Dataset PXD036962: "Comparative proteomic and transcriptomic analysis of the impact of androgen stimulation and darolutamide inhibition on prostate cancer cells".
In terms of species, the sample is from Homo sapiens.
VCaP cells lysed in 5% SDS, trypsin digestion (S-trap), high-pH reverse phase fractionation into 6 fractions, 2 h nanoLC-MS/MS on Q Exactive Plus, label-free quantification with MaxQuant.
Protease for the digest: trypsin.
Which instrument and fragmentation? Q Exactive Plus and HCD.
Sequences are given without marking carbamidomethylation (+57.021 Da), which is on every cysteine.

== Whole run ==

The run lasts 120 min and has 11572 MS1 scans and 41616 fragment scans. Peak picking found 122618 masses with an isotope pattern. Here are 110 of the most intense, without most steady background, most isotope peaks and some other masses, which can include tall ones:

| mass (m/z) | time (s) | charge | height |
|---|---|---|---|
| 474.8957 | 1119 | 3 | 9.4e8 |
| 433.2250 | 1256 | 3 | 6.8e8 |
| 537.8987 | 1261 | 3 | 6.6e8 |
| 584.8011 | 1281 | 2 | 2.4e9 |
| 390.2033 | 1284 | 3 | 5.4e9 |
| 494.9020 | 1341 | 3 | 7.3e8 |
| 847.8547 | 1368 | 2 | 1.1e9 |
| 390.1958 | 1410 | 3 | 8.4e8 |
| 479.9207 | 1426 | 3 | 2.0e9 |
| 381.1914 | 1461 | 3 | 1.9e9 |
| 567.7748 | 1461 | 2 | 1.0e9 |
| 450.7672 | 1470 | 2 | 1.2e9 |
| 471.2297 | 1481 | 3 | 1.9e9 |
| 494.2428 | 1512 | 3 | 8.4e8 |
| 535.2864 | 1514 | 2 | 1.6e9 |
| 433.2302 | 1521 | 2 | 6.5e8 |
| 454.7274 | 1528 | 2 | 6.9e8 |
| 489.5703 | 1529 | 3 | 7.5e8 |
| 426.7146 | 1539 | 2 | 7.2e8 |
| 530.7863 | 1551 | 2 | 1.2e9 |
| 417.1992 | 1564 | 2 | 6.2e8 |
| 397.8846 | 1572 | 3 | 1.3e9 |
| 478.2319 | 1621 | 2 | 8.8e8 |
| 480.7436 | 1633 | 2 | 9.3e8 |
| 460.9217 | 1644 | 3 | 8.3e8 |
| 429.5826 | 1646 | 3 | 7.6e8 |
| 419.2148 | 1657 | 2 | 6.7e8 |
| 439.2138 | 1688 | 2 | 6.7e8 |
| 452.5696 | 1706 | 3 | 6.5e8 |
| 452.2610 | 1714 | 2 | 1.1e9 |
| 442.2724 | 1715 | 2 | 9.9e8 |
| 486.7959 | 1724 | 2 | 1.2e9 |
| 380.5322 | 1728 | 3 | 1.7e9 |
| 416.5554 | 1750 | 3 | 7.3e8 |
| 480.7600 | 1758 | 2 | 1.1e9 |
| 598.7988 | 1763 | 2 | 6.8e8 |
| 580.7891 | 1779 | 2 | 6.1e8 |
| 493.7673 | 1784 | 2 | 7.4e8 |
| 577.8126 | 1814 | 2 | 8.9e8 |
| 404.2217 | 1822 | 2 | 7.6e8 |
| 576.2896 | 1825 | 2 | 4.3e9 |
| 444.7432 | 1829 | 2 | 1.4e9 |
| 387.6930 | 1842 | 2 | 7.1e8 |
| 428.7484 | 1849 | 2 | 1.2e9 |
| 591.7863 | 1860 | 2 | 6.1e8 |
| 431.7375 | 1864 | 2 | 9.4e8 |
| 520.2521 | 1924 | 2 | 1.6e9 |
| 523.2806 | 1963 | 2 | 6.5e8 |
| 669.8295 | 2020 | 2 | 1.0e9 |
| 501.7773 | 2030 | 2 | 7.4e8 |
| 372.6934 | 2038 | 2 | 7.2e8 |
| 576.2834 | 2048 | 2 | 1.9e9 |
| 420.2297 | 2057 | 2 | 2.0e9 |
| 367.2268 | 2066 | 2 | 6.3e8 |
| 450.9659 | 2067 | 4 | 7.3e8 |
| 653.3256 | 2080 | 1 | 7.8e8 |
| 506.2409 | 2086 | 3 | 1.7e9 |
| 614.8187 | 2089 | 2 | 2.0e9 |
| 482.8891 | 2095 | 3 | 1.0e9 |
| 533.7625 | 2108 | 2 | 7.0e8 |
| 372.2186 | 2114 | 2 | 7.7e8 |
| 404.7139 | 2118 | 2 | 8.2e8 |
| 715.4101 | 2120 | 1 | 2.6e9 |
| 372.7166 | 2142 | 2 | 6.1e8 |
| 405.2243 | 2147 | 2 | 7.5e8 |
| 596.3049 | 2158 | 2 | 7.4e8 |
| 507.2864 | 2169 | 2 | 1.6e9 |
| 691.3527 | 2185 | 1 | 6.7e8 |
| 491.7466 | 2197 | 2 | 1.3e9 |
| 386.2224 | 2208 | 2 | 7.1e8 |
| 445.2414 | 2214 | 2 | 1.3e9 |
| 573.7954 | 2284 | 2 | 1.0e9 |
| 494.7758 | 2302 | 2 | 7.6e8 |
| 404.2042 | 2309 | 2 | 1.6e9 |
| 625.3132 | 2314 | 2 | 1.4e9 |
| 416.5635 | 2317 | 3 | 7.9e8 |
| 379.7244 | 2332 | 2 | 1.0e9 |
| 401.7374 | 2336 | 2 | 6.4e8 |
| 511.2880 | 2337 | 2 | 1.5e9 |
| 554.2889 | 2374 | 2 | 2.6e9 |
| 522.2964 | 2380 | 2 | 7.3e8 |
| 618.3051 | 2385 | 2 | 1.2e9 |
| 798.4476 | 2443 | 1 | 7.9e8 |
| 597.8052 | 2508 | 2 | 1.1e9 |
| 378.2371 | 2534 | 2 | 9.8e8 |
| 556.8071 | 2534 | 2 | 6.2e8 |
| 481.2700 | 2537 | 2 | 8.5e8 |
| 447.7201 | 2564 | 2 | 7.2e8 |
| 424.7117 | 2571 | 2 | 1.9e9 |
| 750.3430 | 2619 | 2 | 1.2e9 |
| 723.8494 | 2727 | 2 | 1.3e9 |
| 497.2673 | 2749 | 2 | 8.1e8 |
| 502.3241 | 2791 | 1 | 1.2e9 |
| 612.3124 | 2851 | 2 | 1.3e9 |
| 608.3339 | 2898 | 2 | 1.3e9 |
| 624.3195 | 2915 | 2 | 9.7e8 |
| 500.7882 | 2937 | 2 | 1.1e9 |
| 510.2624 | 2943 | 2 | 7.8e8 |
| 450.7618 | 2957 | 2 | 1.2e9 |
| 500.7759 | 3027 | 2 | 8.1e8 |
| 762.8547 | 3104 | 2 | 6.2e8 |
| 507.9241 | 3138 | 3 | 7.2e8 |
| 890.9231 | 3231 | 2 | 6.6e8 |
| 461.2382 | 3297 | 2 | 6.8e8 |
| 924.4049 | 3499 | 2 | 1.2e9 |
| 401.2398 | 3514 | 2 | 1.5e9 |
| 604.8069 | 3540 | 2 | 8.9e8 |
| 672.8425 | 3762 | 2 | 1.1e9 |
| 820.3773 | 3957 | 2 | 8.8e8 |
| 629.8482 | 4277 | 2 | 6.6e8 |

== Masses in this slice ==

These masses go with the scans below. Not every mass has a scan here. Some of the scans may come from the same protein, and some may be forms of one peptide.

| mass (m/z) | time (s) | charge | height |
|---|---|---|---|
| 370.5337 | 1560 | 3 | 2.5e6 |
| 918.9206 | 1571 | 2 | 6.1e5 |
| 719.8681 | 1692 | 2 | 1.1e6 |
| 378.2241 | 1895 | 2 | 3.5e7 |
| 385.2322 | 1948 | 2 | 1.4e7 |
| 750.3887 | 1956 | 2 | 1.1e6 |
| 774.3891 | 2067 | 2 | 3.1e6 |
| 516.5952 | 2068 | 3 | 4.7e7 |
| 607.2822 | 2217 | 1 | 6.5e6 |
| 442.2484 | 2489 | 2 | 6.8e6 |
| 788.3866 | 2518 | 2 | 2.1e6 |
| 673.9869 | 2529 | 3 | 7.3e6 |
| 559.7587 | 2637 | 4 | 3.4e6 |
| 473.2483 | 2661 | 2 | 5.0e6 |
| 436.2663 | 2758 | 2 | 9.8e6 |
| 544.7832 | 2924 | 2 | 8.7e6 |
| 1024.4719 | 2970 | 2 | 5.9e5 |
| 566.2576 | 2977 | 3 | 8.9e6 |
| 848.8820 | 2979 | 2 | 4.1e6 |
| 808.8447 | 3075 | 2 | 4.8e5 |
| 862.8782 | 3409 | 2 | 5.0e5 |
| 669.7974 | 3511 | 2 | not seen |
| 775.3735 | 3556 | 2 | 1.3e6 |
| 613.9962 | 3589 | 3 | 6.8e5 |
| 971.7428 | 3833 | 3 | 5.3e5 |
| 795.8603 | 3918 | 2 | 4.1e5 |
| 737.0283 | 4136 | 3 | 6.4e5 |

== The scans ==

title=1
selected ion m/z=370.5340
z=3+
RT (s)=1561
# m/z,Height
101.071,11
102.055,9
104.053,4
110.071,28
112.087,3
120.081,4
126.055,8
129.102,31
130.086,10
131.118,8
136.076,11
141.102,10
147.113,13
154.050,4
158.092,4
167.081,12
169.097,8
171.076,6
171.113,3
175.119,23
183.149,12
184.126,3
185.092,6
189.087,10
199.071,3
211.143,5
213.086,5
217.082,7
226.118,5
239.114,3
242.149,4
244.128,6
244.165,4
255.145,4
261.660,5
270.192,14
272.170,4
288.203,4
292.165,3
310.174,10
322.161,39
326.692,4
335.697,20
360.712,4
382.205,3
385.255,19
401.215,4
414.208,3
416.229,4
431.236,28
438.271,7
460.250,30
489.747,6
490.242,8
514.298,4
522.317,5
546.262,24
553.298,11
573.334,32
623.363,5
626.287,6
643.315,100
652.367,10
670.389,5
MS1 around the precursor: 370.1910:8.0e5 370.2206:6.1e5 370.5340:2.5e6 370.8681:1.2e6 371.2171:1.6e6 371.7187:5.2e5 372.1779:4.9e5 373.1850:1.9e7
Peaks accounted for: 147.113 = y1 +K | 310.174 = y2 +Y | 438.271 = y3 +K | 553.298 = y4 +D | 652.367 = y5 +V | 326.692 = y5 2+ | 242.149 = b2 +LQ | 129.102 = y1-H2O | 130.086 = y1-NH3 | 292.165 = y2-H2O | 382.205 = y6-H2O 2+ | 489.747 = y8-H2O 2+ | 490.242 = y8-NH3 2+ | 101.071 = imm. Q | 102.055 = imm. E | 136.076 = imm. Y
Plausible peptides:
1. LQSEVDKYK	90%
From: Cytoplasmic dynein 2 heavy chain 1 (DYNC2H1, Q8NCM8)

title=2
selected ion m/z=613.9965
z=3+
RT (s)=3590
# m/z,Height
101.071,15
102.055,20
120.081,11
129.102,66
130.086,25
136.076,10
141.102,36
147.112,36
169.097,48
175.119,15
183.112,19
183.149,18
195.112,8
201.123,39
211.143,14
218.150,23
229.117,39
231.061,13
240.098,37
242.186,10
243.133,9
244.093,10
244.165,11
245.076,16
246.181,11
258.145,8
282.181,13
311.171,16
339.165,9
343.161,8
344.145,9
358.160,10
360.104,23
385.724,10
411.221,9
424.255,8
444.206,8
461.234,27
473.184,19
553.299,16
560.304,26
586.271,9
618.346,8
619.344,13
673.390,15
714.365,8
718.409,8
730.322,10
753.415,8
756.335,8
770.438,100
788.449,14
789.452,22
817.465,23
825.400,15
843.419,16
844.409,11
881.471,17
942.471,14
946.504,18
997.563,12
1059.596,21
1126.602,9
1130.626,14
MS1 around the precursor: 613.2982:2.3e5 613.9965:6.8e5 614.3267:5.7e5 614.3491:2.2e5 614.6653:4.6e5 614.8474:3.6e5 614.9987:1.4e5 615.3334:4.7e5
Peaks accounted for: 147.112 = y1 +K | 218.150 = y2 +A | 461.234 = y4 +NE | 560.304 = y5 +V | 673.390 = y6 +L | 770.438 = y7 +P | 385.724 = y7 2+ | 997.563 = y9 +VQ | 1126.602 = y10 +E | 229.117 = b2 +ID | 344.145 = b3 +D | 473.184 = b4 +E | 586.271 = b5 +L | 714.365 = b6 +K | 942.471 = b8 +EV | 129.102 = y1-H2O | 130.086 = y1-NH3 | 444.206 = y4-NH3 | 753.415 = y7-NH3 | 881.471 = y8-NH3 | 619.344 = y11-NH3 2+ | 825.400 = b7-H2O | 201.123 = a2 | 183.149 = int(PL-CO) | 211.143 = int(PL) | 231.061 = int(DD) | 242.186 = int(LK) | 243.133 = int(EL) | 244.093 = int(NE) | 245.076 = int(DE) | 258.145 = int(KE) | 343.161 = int(VNE) | 358.160 = int(DEL) | 360.104 = int(DDE) | 424.255 = int(PLVN) | 553.299 = int(PLVNE) | 101.071 = imm. Q | 102.055 = imm. E
Plausible peptides:
1. IDDELKEVQPLVNEAK	99%
From: Cytoplasmic dynein 2 heavy chain 1 (DYNC2H1, Q8NCM8)

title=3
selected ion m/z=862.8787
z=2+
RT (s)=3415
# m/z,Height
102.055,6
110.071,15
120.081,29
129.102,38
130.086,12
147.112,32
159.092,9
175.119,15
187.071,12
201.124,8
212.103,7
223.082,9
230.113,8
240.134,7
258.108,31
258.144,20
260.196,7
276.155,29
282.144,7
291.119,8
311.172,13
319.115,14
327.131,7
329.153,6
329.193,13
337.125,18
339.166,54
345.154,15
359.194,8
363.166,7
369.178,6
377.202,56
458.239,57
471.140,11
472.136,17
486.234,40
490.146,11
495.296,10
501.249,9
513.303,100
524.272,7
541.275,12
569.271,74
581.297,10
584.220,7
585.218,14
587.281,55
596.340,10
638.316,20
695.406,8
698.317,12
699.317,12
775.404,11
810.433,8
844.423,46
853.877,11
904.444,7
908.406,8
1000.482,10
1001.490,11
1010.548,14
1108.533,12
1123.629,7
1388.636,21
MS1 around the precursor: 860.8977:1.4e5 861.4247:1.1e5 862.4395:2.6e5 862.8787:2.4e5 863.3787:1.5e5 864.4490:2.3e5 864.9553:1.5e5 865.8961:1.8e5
Peaks accounted for: 175.119 = y1 +R | 775.404 = y6 | 904.444 = y7 +E | 1388.636 = y11 | 223.082 = b2 +(fo)-HG | 337.125 = b3 +N | 458.239 = y4-H2O | 319.115 = b3-H2O | 853.877 = parent-H2O 2+ | 102.055 = imm. E | 110.071 = imm. H | 159.092 = imm. W
Plausible peptides:
1. (fo)-HGNPEEEEWLTAER	25%
From: Ubiquitin carboxyl-terminal hydrolase 9X (USP9X, Q93008), if the peptide is right

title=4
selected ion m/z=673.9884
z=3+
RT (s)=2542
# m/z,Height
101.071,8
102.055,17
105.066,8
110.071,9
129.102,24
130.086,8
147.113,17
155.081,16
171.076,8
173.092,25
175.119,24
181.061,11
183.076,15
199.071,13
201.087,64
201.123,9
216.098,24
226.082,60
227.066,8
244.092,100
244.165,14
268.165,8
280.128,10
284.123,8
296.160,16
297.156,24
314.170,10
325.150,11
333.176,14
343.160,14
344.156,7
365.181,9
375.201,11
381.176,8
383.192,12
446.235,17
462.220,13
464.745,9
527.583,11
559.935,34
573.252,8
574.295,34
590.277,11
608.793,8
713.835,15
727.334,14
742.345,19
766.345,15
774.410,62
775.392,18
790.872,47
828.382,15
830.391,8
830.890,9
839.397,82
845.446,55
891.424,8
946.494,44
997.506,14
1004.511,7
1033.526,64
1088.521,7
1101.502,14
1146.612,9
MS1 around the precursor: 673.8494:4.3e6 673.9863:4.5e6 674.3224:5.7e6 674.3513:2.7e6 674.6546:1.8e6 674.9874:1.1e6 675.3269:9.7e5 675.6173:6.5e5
Peaks accounted for: 147.113 = y1 +K | 333.176 = y3 +GE | 462.220 = y4 +E | 590.277 = y5 +Q | 727.334 = y6 +H | 828.382 = y7 +T | 1101.502 = y9 +CI | 713.835 = y12 2+ +PEV | 742.345 = y13 2+ +G | 790.872 = y14 2+ +P | 839.397 = y15 2+ +P | 559.935 = y15 3+ | 244.092 = b2 +EN | 343.160 = b3 +V | 129.102 = y1-H2O | 130.086 = y1-NH3 | 573.252 = y5-NH3 | 830.391 = y15-H2O 2+ | 830.890 = y15-NH3 2+ | 226.082 = b2-H2O | 227.066 = b2-NH3 | 325.150 = b3-H2O | 102.055 = a1 | 216.098 = a2 | 155.081 = int(PG) | 284.123 = int(GPE) | 381.176 = int(PGPE) | 383.192 = int(GPEV) | 101.071 = imm. Q | 110.071 = imm. H
Plausible peptides:
1. ENVPPGPEVCITHQEGEK	99%
From: LIM domain and actin-binding protein 1 (LIMA1, Q9UHB6)

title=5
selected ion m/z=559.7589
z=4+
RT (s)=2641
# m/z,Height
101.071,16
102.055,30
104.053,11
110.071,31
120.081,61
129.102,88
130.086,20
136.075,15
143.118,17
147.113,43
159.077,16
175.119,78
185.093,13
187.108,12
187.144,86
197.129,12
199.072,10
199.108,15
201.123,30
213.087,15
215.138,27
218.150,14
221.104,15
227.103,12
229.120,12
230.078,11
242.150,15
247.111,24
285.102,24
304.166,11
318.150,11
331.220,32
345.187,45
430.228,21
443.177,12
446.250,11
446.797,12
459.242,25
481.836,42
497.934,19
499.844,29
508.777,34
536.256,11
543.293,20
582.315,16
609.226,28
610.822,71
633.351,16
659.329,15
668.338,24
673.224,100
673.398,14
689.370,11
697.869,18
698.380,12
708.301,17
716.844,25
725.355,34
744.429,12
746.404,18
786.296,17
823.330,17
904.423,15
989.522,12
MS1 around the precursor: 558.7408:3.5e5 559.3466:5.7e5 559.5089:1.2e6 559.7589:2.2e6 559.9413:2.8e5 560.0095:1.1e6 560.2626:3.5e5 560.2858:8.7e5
Peaks accounted for: no assignments
Plausible peptides: unidentified

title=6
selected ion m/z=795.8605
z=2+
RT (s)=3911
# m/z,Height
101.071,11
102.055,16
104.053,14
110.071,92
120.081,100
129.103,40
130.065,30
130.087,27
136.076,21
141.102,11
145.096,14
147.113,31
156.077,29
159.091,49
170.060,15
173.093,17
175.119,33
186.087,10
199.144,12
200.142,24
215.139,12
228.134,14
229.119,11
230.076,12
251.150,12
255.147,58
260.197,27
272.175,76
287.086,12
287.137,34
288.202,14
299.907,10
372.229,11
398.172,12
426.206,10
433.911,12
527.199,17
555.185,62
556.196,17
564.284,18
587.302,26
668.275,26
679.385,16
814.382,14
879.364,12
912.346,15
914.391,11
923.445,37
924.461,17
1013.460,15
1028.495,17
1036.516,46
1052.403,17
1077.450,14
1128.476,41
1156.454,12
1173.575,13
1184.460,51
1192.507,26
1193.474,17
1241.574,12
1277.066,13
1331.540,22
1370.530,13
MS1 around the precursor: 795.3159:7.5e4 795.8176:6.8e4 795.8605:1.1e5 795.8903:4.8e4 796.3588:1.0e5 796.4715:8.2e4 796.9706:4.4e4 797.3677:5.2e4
Peaks accounted for: 147.113 = y1 +K | 260.197 = y2 +I | 679.385 = y6 | 923.445 = y8 +ED | 1036.516 = y9 +L | 1173.575 = y10 +H | 587.302 = y10 2+ | 287.086 = b2 +(fo)-EE | 555.185 = b4 +MH | 668.275 = b5 +L | 912.346 = b7 +ED | 1184.460 = b10 +SAN | 1331.540 = b11 +F | 129.103 = y1-H2O | 130.087 = y1-NH3 | 1052.403 = b9-H2O | 1156.454 = a10 | 186.087 = int(AN) | 251.150 = int(HL) | 102.055 = imm. E | 104.053 = imm. M | 110.071 = imm. H | 120.081 = imm. F
Plausible peptides:
1. (fo)-EEMHLEDSANFIK	85%
From: Sarcoplasmic/endoplasmic reticulum calcium ATPase 2 (ATP2A2, P16615)

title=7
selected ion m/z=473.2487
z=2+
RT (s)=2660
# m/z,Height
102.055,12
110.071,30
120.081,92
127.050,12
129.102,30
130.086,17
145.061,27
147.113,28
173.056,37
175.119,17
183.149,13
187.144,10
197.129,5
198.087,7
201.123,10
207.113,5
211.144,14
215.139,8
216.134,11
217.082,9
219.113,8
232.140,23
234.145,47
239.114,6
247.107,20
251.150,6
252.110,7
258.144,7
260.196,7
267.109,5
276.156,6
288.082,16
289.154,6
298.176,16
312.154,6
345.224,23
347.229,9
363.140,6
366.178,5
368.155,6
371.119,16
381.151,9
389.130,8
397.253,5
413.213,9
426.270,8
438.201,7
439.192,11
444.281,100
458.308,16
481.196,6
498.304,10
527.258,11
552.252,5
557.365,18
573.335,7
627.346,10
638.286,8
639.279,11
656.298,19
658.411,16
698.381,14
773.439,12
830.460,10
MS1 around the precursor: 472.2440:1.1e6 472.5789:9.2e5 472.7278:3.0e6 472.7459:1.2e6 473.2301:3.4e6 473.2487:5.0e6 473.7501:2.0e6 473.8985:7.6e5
Peaks accounted for: 147.113 = y1 +K | 234.145 = y2 +S | 347.229 = y3 +L | 444.281 = y4 +P | 557.365 = y5 +L | 658.411 = y6 +T | 773.439 = y7 +D | 830.460 = y8 +G | 173.056 = b2 +N(deam)G | 288.082 = b3 +D | 389.130 = b4 +T | 129.102 = y1-H2O | 130.086 = y1-NH3 | 216.134 = y2-H2O | 426.270 = y4-H2O | 371.119 = b4-H2O | 145.061 = a2 | 298.176 = int(PLS)
Plausible peptides:
1. N(deam)GDTLPLSK	99%
From: U3 small nucleolar RNA-associated protein 4 homolog (UTP4, Q969X6)

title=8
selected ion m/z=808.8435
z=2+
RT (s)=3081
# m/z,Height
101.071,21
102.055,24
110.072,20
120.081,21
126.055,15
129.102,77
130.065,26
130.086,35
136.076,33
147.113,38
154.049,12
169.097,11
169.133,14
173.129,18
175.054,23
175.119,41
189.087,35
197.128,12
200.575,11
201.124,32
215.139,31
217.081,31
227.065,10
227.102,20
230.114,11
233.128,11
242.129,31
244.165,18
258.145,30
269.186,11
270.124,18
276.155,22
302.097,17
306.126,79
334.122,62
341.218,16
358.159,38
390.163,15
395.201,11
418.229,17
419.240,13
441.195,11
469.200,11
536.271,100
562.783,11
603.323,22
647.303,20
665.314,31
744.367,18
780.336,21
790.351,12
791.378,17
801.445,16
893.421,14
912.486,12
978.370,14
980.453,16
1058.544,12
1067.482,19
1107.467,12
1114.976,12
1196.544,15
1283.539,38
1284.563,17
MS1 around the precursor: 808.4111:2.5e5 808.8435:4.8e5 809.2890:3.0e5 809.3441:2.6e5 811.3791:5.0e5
Peaks accounted for: 147.113 = y1 +K | 276.155 = y2 +E | 536.271 = y4 +PY | 665.314 = y5 +E | 780.336 = y6 +D | 893.421 = y7 +L | 980.453 = y8 +S | 1067.482 = y9 +S | 1196.544 = y10 +E | 1283.539 = y11 +S | 334.122 = b2 +M(ox)W | 129.102 = y1-H2O | 130.086 = y1-NH3 | 258.145 = y2-H2O | 647.303 = y5-H2O | 270.124 = b2-CH4SO | 306.126 = a2 | 358.159 = int(LDE) | 390.163 = int(EPY) | 102.055 = imm. E | 136.076 = imm. Y
Plausible peptides:
1. M(ox)WSESSLDEPYEK	99%
From: FERM domain-containing protein 4A (FRMD4A, Q9P2Q2)

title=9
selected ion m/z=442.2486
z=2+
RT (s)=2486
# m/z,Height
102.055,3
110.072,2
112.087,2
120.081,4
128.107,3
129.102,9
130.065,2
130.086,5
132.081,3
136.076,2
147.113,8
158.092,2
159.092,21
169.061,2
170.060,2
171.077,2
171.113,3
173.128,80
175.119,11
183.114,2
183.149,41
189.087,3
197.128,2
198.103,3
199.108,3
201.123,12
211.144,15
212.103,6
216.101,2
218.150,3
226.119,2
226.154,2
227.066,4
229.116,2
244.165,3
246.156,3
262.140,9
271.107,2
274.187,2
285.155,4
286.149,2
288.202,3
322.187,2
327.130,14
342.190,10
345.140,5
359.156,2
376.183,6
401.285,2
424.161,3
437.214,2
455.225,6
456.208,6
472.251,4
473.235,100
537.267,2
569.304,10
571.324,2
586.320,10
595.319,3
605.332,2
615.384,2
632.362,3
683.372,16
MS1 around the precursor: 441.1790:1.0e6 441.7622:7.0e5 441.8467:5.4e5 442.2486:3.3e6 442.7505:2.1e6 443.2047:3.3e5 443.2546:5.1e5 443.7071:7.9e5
Peaks accounted for: 147.113 = y1 +K | 262.140 = y2 +D | 376.183 = y3 +N | 473.235 = y4 +P | 586.320 = y5 +L | 683.372 = y6 +P | 342.190 = y6 2+ | 201.123 = b2 +SL | 129.102 = y1-H2O | 130.086 = y1-NH3 | 359.156 = y3-NH3 | 455.225 = y4-H2O | 456.208 = y4-NH3 | 183.114 = b2-H2O | 605.332 = b6-NH3 | 173.128 = a2 | 183.149 = int(LP-CO) | 211.144 = int(LP) | 212.103 = int(PN) | 327.130 = int(PND) | 537.267 = int(PLPND)
Plausible peptides:
1. SLPLPNDK	99%
From: U3 small nucleolar RNA-associated protein 4 homolog (UTP4, Q969X6)

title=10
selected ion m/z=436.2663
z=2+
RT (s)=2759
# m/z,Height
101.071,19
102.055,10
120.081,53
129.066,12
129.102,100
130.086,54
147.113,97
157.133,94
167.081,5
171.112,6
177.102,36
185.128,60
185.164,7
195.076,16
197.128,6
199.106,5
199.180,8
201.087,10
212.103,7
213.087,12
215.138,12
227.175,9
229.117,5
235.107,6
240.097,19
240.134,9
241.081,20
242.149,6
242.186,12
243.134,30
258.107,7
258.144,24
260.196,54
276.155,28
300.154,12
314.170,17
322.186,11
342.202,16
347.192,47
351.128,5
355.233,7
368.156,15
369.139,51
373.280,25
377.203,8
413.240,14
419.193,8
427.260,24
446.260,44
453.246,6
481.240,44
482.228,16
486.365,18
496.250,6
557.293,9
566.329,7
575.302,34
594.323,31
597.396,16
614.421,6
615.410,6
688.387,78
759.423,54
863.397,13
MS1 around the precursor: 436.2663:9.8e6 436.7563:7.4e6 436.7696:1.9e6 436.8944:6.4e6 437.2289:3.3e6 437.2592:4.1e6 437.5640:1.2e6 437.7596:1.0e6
Peaks accounted for: 147.113 = y1 +K | 260.196 = y2 +L | 373.280 = y3 +L | 486.365 = y4 +L | 614.421 = y5 +Q | 258.107 = b2 +QE | 129.102 = y1-H2O | 130.086 = y1-NH3 | 242.186 = y2-H2O | 597.396 = y5-NH3 | 240.097 = b2-H2O | 241.081 = b2-NH3 | 368.156 = b3-H2O | 369.139 = b3-NH3 | 481.240 = b4-H2O | 482.228 = b4-NH3 | 594.323 = b5-H2O | 101.071 = a1 | 427.260 = parent-H2O 2+ | 355.233 = int(QLL) | 102.055 = imm. E
Plausible peptides:
1. QEQLLLK	99%
From: Signal transducer and activator of transcription 1-alpha/beta (STAT1, P42224)

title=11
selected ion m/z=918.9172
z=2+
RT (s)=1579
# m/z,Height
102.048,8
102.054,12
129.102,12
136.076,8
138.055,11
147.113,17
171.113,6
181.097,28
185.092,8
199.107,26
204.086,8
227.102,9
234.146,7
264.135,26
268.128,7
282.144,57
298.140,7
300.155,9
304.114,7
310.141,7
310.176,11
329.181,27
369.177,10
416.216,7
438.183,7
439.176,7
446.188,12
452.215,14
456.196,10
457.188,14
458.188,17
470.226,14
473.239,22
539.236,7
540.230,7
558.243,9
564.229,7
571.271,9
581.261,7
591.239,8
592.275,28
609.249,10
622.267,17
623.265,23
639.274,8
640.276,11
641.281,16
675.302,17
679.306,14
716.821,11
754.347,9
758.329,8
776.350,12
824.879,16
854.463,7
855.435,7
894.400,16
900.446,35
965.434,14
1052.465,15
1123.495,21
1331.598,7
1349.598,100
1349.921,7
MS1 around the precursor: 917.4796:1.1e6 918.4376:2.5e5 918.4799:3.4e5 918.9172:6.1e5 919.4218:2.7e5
Peaks accounted for: 147.113 = y1 +K | 234.146 = y2 +S | 592.275 = y5 +PCT | 679.306 = y6 +S | 894.400 = y8 +TN | 965.434 = y9 +A | 1052.465 = y10 +S | 1123.495 = y11 +A | 1349.598 = y13 +PE | 675.302 = y13 2+ | 776.350 = y15 2+ +TT | 824.879 = y16 2+ +P | 129.102 = y1-H2O | 1331.598 = y13-H2O | 716.821 = y14-H2O 2+ | 268.128 = b3-H2O | 369.177 = b4-H2O | 470.226 = b5-H2O | 282.144 = int(PTT-H2O) | 298.140 = int(PEA) | 300.155 = int(PTT) | 102.054 = imm. E
Plausible peptides:
1. TSPTTPEASATNSPCTSK	99%
From: Chromodomain-helicase-DNA-binding protein 3 (CHD3, Q12873)

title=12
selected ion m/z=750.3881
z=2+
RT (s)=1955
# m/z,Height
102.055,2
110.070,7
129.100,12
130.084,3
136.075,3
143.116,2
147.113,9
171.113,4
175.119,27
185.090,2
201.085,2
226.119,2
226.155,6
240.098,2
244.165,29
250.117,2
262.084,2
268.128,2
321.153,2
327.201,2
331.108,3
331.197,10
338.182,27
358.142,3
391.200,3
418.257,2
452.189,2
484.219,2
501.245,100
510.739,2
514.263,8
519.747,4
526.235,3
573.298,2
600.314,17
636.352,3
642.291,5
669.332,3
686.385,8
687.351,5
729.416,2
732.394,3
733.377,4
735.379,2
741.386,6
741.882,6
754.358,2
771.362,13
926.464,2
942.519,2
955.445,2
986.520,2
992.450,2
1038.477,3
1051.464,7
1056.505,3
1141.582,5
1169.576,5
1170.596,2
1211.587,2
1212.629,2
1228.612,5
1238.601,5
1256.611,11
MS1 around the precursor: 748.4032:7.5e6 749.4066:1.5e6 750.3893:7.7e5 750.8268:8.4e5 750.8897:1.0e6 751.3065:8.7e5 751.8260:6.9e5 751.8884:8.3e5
Peaks accounted for: 147.113 = y1 +K | 244.165 = y2 +P | 331.197 = y3 +S | 729.416 = y7 | 986.520 = y9 +EQ | 514.263 = b4 | 771.362 = b6 +EQ | 955.445 = b8 +PS | 1056.505 = b9 +T | 1169.576 = b10 +L | 1256.611 = b11 +S | 129.100 = y1-H2O | 130.084 = y1-NH3 | 226.155 = y2-H2O | 1038.477 = b9-H2O | 519.747 = b9-H2O 2+ | 1238.601 = b11-H2O | 1141.582 = a10 | 1228.612 = a11 | 741.386 = parent-H2O 2+ | 741.882 = parent-NH3 2+ | 102.055 = imm. E
Plausible peptides:
1. RLEDEQPSTLSPK	99%
From: Isoform 2 of Calcium-activated potassium channel subunit alpha-1 (KCNMA1, Q12791-2)

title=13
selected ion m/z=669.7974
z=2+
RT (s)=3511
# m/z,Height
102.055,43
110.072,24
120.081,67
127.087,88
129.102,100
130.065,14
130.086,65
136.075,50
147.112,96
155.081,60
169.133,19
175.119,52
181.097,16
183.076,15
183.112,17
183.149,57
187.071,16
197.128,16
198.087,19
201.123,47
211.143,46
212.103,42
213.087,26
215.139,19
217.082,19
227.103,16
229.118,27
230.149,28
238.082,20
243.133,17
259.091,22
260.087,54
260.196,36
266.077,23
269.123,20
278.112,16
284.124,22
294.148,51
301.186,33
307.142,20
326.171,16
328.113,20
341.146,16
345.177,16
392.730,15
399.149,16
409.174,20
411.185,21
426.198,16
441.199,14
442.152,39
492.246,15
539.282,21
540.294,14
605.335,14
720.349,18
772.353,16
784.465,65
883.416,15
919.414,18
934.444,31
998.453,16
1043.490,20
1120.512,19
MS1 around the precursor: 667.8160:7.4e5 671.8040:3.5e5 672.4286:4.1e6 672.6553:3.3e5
Peaks accounted for: 147.112 = y1 +K | 294.148 = y2 +M(ox) | 409.174 = y3 +D | 883.416 = y7 | 998.453 = y8 +D | 155.081 = b2 +GP | 212.103 = b3 +G | 341.146 = b4 +E | 129.102 = y1-H2O | 130.086 = y1-NH3 | 230.149 = y2-CH4SO | 345.177 = y3-CH4SO | 492.246 = y4-CH4SO | 1120.512 = y10-CH4SO | 127.087 = a2 | 284.124 = int(PGE) | 399.149 = int(PGED) | 102.055 = imm. E | 120.081 = imm. F
Plausible peptides:
1. GPGEDVDLFDM(ox)K	99%
From: Centromere protein N (CENPN, Q96H22)

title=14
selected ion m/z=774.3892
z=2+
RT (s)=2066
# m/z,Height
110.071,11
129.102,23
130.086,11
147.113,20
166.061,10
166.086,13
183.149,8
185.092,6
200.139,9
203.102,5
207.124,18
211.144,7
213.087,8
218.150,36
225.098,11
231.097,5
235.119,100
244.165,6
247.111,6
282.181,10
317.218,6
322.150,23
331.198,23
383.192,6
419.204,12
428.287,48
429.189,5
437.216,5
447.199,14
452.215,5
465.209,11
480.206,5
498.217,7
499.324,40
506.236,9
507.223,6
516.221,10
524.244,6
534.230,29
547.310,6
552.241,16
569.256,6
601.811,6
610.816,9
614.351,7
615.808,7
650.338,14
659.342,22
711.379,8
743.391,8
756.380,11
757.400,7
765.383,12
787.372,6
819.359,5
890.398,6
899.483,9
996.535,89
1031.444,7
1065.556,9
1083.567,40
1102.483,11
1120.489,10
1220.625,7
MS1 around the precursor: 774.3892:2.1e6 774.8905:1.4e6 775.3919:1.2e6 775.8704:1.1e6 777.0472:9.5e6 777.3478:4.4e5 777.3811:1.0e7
Peaks accounted for: 147.113 = y1 +K | 218.150 = y2 +A | 428.287 = y4 +PI | 499.324 = y5 +A | 614.351 = y6 +D | 743.391 = y7 +E | 899.483 = y9 +GV | 996.535 = y10 +P | 1083.567 = y11 +S | 1220.625 = y12 +H | 610.816 = y12 2+ | 659.342 = y13 2+ +P | 231.097 = b2 +ET | 465.209 = b4 +PH | 552.241 = b5 +S | 1120.489 = b11 | 129.102 = y1-H2O | 130.086 = y1-NH3 | 200.139 = y2-H2O | 1065.556 = y11-H2O | 601.811 = y12-H2O 2+ | 650.338 = y13-H2O 2+ | 213.087 = b2-H2O | 447.199 = b4-H2O | 534.230 = b5-H2O | 787.372 = b8-H2O | 1031.444 = b10-H2O | 516.221 = b10-H2O 2+ | 1102.483 = b11-H2O | 203.102 = a2 | 437.216 = a4 | 524.244 = a5 | 765.383 = parent-H2O 2+ | 183.149 = int(PI-CO) | 185.092 = int(SP) | 207.124 = int(PH-CO) | 211.144 = int(PI) | 225.098 = int(HS) | 235.119 = int(PH) | 282.181 = int(API) | 322.150 = int(PHS) | 383.192 = int(PGVE) | 419.204 = int(PHSP) | 498.217 = int(PGVED) | 569.256 = int(PGVEDA) | 110.071 = imm. H
Plausible peptides:
1. ETPHSPGVEDAPIAK	99%
From: LIM domain and actin-binding protein 1 (LIMA1, Q9UHB6)

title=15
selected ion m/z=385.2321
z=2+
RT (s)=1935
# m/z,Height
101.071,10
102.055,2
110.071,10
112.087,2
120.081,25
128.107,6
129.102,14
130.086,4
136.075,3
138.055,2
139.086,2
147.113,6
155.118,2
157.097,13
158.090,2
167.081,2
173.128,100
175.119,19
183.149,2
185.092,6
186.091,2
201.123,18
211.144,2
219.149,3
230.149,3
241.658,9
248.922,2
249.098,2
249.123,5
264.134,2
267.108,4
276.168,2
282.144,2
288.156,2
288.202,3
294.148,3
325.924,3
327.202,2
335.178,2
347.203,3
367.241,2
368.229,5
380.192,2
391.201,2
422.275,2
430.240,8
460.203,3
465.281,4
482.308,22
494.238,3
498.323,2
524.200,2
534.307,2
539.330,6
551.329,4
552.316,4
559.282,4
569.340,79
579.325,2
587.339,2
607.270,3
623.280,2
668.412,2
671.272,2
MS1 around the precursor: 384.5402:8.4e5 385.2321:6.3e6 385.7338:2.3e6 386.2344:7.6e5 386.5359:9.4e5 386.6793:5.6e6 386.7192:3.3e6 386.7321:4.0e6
Peaks accounted for: 175.119 = y1 +R | 288.202 = y2 +I | 482.308 = y4 +PP | 241.658 = y4 2+ | 569.340 = y5 +S | 668.412 = y6 +V | 201.123 = b2 +TV | 288.156 = b3 +S | 158.090 = y1-NH3 | 368.229 = y3-NH3 | 465.281 = y4-NH3 | 551.329 = y5-H2O | 552.316 = y5-NH3 | 276.168 = y5-H2O 2+ | 173.128 = a2 | 157.097 = int(SP-CO) | 167.081 = int(SP-H2O) | 183.149 = int(PI-CO) | 185.092 = int(SP) | 211.144 = int(PI) | 264.134 = int(SPP-H2O) | 282.144 = int(SPP) | 112.087 = imm. R-NH3
Plausible peptides:
1. TVSPPIR	98%
From: LIM domain and actin-binding protein 1 (LIMA1, Q9UHB6)

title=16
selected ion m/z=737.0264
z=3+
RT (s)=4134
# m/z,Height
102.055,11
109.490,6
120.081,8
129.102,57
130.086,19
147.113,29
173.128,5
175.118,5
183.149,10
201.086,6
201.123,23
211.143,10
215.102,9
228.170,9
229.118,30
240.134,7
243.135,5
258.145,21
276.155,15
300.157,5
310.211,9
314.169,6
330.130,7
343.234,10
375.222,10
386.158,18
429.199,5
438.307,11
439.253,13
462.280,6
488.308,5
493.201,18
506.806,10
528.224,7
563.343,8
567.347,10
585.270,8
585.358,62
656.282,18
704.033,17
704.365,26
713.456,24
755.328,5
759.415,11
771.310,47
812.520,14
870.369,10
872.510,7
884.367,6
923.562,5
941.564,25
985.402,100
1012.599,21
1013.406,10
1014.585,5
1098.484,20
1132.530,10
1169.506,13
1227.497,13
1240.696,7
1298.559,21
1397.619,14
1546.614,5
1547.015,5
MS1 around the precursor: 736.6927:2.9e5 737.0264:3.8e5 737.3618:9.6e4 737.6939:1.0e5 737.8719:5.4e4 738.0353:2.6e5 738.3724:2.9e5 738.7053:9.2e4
Peaks accounted for: no assignments
Plausible peptides: not identified

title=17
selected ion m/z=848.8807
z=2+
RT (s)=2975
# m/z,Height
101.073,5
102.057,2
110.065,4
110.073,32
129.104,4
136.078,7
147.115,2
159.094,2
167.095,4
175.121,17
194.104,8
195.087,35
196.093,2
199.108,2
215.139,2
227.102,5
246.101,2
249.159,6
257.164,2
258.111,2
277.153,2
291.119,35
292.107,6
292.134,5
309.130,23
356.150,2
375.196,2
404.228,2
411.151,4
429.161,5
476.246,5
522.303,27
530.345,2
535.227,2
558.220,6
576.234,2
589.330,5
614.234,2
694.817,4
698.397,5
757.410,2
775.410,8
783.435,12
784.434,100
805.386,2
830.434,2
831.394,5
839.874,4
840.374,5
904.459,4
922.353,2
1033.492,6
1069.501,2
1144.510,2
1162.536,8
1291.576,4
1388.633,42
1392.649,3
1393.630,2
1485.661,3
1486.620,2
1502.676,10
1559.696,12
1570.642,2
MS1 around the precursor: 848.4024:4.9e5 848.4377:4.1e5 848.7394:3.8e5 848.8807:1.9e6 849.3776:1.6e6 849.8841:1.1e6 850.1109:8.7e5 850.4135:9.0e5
Peaks accounted for: 175.121 = y1 +R | 375.196 = y3 +AE | 476.246 = y4 +T | 589.330 = y5 +L | 775.410 = y6 +W | 904.459 = y7 +E | 1033.492 = y8 +E | 1162.536 = y9 +E | 1291.576 = y10 +E | 1388.633 = y11 +P | 694.817 = y11 2+ | 1502.676 = y12 +N | 1559.696 = y13 +G | 195.087 = b2 +HG | 309.130 = b3 +N | 535.227 = b5 +PE | 922.353 = b8 +EEE | 1485.661 = y12-NH3 | 291.119 = b3-H2O | 292.107 = b3-NH3 | 167.095 = a2 | 839.874 = parent-H2O 2+ | 840.374 = parent-NH3 2+ | 199.108 = int(PE-CO) | 215.139 = int(LT) | 227.102 = int(PE) | 614.234 = int(PEEEE) | 110.073 = imm. H | 159.094 = imm. W | 196.093 = b2 isotope
Plausible peptides:
1. HGNPEEEEWLTAER	99%
From: Ubiquitin carboxyl-terminal hydrolase 9X (USP9X, Q93008)

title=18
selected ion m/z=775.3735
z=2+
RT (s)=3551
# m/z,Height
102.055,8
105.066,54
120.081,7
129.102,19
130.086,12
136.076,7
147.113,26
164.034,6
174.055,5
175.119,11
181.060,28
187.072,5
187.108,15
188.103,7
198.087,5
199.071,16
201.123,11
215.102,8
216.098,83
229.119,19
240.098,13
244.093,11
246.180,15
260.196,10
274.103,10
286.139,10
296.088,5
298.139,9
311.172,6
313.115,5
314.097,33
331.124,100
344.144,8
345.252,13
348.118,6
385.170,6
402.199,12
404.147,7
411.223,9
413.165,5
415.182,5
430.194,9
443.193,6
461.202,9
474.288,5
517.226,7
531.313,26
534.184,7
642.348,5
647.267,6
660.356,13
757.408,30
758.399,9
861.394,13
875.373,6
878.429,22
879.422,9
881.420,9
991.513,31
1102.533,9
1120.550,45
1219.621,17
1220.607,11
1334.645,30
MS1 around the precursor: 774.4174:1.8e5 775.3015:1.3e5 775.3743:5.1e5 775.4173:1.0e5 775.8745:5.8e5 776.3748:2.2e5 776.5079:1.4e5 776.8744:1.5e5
Peaks accounted for: 147.113 = y1 +K | 246.180 = y2 +V | 345.252 = y3 +V | 474.288 = y4 +E | 531.313 = y5 +G | 660.356 = y6 +E | 878.429 = y7 +W(diox) | 991.513 = y8 +L | 1120.550 = y9 +E | 1219.621 = y10 +V | 1334.645 = y11 +D | 216.098 = b2 +SQ | 331.124 = b3 +D | 430.194 = b4 +V | 129.102 = y1-H2O | 130.086 = y1-NH3 | 642.348 = y6-H2O | 861.394 = y7-NH3 | 1102.533 = y9-H2O | 198.087 = b2-H2O | 199.071 = b2-NH3 | 313.115 = b3-H2O | 314.097 = b3-NH3 | 413.165 = b4-NH3 | 188.103 = a2 | 402.199 = a4 | 187.072 = int(EG) | 187.108 = int(DV-CO) | 201.123 = int(VE-CO) | 215.102 = int(DV) | 229.119 = int(VE) | 244.093 = int(QD) | 286.139 = int(GEV) | 344.144 = int(DVE) | 348.118 = int(W(diox)E) | 415.182 = int(EGEV) | 443.193 = int(ELW(diox)-H2O) | 461.202 = int(ELW(diox)) | 534.184 = int(W(diox)EGE) | 102.055 = imm. E
Plausible peptides:
1. SQDVELW(diox)EGEVVK	90%
From: LIM domain and actin-binding protein 1 (LIMA1, Q9UHB6)

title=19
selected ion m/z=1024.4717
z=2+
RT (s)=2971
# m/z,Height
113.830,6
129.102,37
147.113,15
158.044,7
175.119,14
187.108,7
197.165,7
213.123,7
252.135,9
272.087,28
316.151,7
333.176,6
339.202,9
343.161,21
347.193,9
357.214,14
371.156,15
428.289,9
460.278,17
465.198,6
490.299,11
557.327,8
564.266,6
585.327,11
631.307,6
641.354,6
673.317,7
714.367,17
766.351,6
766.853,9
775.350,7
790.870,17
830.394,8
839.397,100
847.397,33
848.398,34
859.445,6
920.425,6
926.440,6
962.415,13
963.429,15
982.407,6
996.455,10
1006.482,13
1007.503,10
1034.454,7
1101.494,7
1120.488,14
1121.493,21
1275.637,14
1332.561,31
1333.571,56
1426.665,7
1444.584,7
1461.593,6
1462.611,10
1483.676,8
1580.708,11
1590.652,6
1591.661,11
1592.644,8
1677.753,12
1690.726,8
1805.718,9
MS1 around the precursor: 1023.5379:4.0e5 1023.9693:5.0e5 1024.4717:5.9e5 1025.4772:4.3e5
Compared with scan 4, the neutral mass is about 27.99 Da heavier. The peaks in common include that scan's y1, y3, y9, y14 2+ and y15 2+.
Peaks accounted for: 147.113 = y1 +K | 333.176 = y3 +GE | 1101.494 = y9 | 1426.665 = y12 +PEV | 1483.676 = y13 +G | 790.870 = y14 2+ +P | 839.397 = y15 2+ +P | 158.044 = b1 +(fo)-E | 272.087 = b2 +N | 371.156 = b3 +V | 129.102 = y1-H2O | 316.151 = y3-NH3 | 830.394 = y15-H2O 2+ | 343.161 = a3 | 252.135 = int(PPG)
Plausible peptides:
1. (fo)-ENVPPGPEVCITHQEGEK	85%
From: LIM domain and actin-binding protein 1 (LIMA1, Q9UHB6)

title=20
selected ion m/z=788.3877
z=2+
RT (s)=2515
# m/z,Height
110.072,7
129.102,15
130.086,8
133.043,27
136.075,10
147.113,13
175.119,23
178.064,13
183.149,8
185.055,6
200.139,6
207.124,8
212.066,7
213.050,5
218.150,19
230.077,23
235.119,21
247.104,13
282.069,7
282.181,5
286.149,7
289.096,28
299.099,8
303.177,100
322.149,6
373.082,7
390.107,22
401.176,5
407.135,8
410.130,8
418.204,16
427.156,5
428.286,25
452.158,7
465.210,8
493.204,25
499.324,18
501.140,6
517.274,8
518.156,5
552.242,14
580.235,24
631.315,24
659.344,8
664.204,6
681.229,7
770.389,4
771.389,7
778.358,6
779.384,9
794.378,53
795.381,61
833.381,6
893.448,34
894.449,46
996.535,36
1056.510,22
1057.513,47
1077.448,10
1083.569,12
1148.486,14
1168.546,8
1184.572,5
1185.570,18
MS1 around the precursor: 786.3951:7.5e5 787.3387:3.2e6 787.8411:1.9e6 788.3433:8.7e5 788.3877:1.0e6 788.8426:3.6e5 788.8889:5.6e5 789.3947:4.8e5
Against scan 14, this peptide measures about 28.00 Da heavier. Recurring here: scan 14's y1, y2, y4, y5, y10, y11 and y13 2+. Shifted by that mass: that scan's b4 to 493.204, b5 to 580.235, b11 to 1148.486.
Peaks accounted for: 147.113 = y1 +K | 218.150 = y2 +A | 428.286 = y4 +PI | 499.324 = y5 +A | 996.535 = y10 | 1083.569 = y11 +S | 659.344 = y13 2+ +PH | 493.204 = b4 | 580.235 = b5 +S | 833.381 = b8 +PGV | 1077.448 = b10 +ED | 1148.486 = b11 +A | 129.102 = y1-H2O | 130.086 = y1-NH3 | 200.139 = y2-H2O | 465.210 = a4 | 552.242 = a5 | 779.384 = parent-H2O 2+ | 282.181 = int(API) | 322.149 = int(PHS) | 110.072 = imm. H
Plausible peptides:
1. (fo)-ETPHSPGVEDAPIAK	65%
2. ET(fo)PHSPGVEDAPIAK	15%
From: LIM domain and actin-binding protein 1 (LIMA1, Q9UHB6), if the peptide is right

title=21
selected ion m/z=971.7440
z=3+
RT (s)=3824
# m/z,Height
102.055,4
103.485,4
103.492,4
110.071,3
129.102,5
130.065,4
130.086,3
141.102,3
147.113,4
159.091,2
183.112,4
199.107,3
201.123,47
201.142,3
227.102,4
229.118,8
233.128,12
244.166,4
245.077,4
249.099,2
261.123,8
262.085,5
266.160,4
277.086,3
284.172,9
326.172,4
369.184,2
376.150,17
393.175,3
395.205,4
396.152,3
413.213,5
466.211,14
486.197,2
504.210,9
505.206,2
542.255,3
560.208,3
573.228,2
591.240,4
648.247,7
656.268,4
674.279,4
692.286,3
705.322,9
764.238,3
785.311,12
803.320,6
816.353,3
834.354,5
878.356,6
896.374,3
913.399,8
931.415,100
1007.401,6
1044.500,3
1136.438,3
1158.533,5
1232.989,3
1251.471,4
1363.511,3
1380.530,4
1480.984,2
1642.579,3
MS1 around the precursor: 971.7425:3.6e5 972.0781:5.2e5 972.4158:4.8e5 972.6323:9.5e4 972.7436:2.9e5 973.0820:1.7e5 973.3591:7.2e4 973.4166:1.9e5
Peaks accounted for: 147.113 = y1 +K | 284.172 = y2 +H | 413.213 = y3 +E | 542.255 = y4 +E | 705.322 = y5 +Y | 834.354 = y6 +E | 931.415 = y7 +P | 466.211 = y7 2+ | 1044.500 = y8 +I | 1158.533 = y9 +N | 229.118 = b2 +DL | 326.172 = b3 +P | 129.102 = y1-H2O | 130.086 = y1-NH3 | 266.160 = y2-H2O | 395.205 = y3-H2O | 816.353 = y6-H2O | 913.399 = y7-H2O | 201.123 = a2 | 199.107 = int(PE-CO) | 227.102 = int(PE) | 233.128 = int(PY-CO) | 245.077 = int(ED) | 261.123 = int(PY) | 262.085 = int(M(ox)N) | 277.086 = int(EM(ox)) | 376.150 = int(PYD) | 396.152 = int(EEH) | 504.210 = int(PYDQ) | 591.240 = int(PYDQS) | 648.247 = int(PEYEE) | 692.286 = int(PYDQST) | 785.311 = int(PEYEEH) | 102.055 = imm. E | 110.071 = imm. H | 159.091 = imm. W
Plausible peptides:
1. DLPYDQSTWEEDEM(ox)NIPEYEEHK	98%
From: Chromodomain-helicase-DNA-binding protein 3 (CHD3, Q12873)

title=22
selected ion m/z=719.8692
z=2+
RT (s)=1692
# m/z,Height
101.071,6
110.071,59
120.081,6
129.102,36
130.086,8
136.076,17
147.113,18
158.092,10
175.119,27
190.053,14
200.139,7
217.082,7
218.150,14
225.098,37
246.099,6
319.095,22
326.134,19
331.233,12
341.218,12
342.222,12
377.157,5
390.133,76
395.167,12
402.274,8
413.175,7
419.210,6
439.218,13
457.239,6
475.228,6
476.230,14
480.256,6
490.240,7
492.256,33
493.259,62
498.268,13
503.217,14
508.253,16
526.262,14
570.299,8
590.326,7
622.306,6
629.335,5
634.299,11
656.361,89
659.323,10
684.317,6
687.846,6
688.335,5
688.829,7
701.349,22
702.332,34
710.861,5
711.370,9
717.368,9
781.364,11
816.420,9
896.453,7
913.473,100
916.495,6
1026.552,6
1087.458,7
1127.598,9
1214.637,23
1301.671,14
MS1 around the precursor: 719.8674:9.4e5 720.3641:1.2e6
Peaks accounted for: 175.119 = y1 +R | 590.326 = y5 | 816.420 = y7 +PE | 913.473 = y8 +P | 457.239 = y8 2+ | 1026.552 = y9 +L | 1127.598 = y10 +T | 1214.637 = y11 +S | 1301.671 = y12 +S | 225.098 = b2 +HS | 413.175 = b4 +ST | 526.262 = b5 +L | 158.092 = y1-NH3 | 701.349 = y6-H2O | 896.453 = y8-NH3 | 395.167 = b4-H2O | 508.253 = b5-H2O | 498.268 = a5 | 710.861 = parent-H2O 2+ | 101.071 = imm. Q | 110.071 = imm. H
Plausible peptides:
1. HSSTLPPESTQVR	99%
From: Deoxyhypusine synthase (DHPS, P49366)

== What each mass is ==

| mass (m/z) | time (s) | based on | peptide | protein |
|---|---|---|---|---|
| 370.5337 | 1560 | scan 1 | LQSEVDKYK | DYNC2H1 |
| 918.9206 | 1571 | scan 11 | TSPTTPEASATNSPCTSK | CHD3 |
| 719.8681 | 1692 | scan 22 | HSSTLPPESTQVR | DHPS |
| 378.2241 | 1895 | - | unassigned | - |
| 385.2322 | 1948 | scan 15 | TVSPPIR | LIMA1 |
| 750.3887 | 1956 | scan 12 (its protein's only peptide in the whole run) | RLEDEQPSTLSPK | KCNMA1 (rests on one peptide) |
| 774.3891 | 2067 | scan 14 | ETPHSPGVEDAPIAK | LIMA1 |
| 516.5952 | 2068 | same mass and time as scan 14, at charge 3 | ETPHSPGVEDAPIAK | LIMA1 |
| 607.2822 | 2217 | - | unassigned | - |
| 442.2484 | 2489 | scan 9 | SLPLPNDK | UTP4 |
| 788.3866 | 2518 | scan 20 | (fo)-ETPHSPGVEDAPIAK (uncertain) | LIMA1, if the peptide is right |
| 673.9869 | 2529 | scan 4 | ENVPPGPEVCITHQEGEK | LIMA1 |
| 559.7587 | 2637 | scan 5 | unassigned | - |
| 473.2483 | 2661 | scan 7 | N(deam)GDTLPLSK | UTP4 |
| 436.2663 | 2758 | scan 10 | QEQLLLK | STAT1 |
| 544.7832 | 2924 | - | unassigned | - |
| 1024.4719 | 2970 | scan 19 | (fo)-ENVPPGPEVCITHQEGEK | LIMA1 |
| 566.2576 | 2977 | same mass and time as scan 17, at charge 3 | HGNPEEEEWLTAER | USP9X |
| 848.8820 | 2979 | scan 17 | HGNPEEEEWLTAER | USP9X |
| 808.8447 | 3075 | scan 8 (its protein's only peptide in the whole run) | M(ox)WSESSLDEPYEK | FRMD4A (rests on one peptide) |
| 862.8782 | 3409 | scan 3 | (fo)-HGNPEEEEWLTAER (only a guess) | USP9X, if the peptide is right |
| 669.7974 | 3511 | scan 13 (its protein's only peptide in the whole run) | GPGEDVDLFDM(ox)K | CENPN (rests on one peptide) |
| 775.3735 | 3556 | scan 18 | SQDVELW(diox)EGEVVK | LIMA1 |
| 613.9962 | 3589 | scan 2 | IDDELKEVQPLVNEAK | DYNC2H1 |
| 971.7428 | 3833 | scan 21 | DLPYDQSTWEEDEM(ox)NIPEYEEHK | CHD3 |
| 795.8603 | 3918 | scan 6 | (fo)-EEMHLEDSANFIK | ATP2A2 |
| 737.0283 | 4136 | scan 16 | unassigned | - |

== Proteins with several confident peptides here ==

- Scans 1 and 2: 2 peptides of Cytoplasmic dynein 2 heavy chain 1 (DYNC2H1, Q8NCM8). These scans cover residues 1183-1191 and 2974-2989 of its 4307 residues.
- Scans 4, 14, 15, 18 and 19: 4 peptides of LIM domain and actin-binding protein 1 (LIMA1, Q9UHB6). These scans cover residues 307-324, 486-500, 607-613 and 726-738 of its 759 residues. Scan 20 may belong here too.
- Scans 7 and 9: 2 peptides of U3 small nucleolar RNA-associated protein 4 homolog (UTP4, Q969X6). These scans cover residues 369-377 and 610-617 of its 686 residues.
- Scans 11 and 21: 2 peptides of Chromodomain-helicase-DNA-binding protein 3 (CHD3, Q12873). These scans cover residues 655-677 and 1537-1554 of its 2000 residues.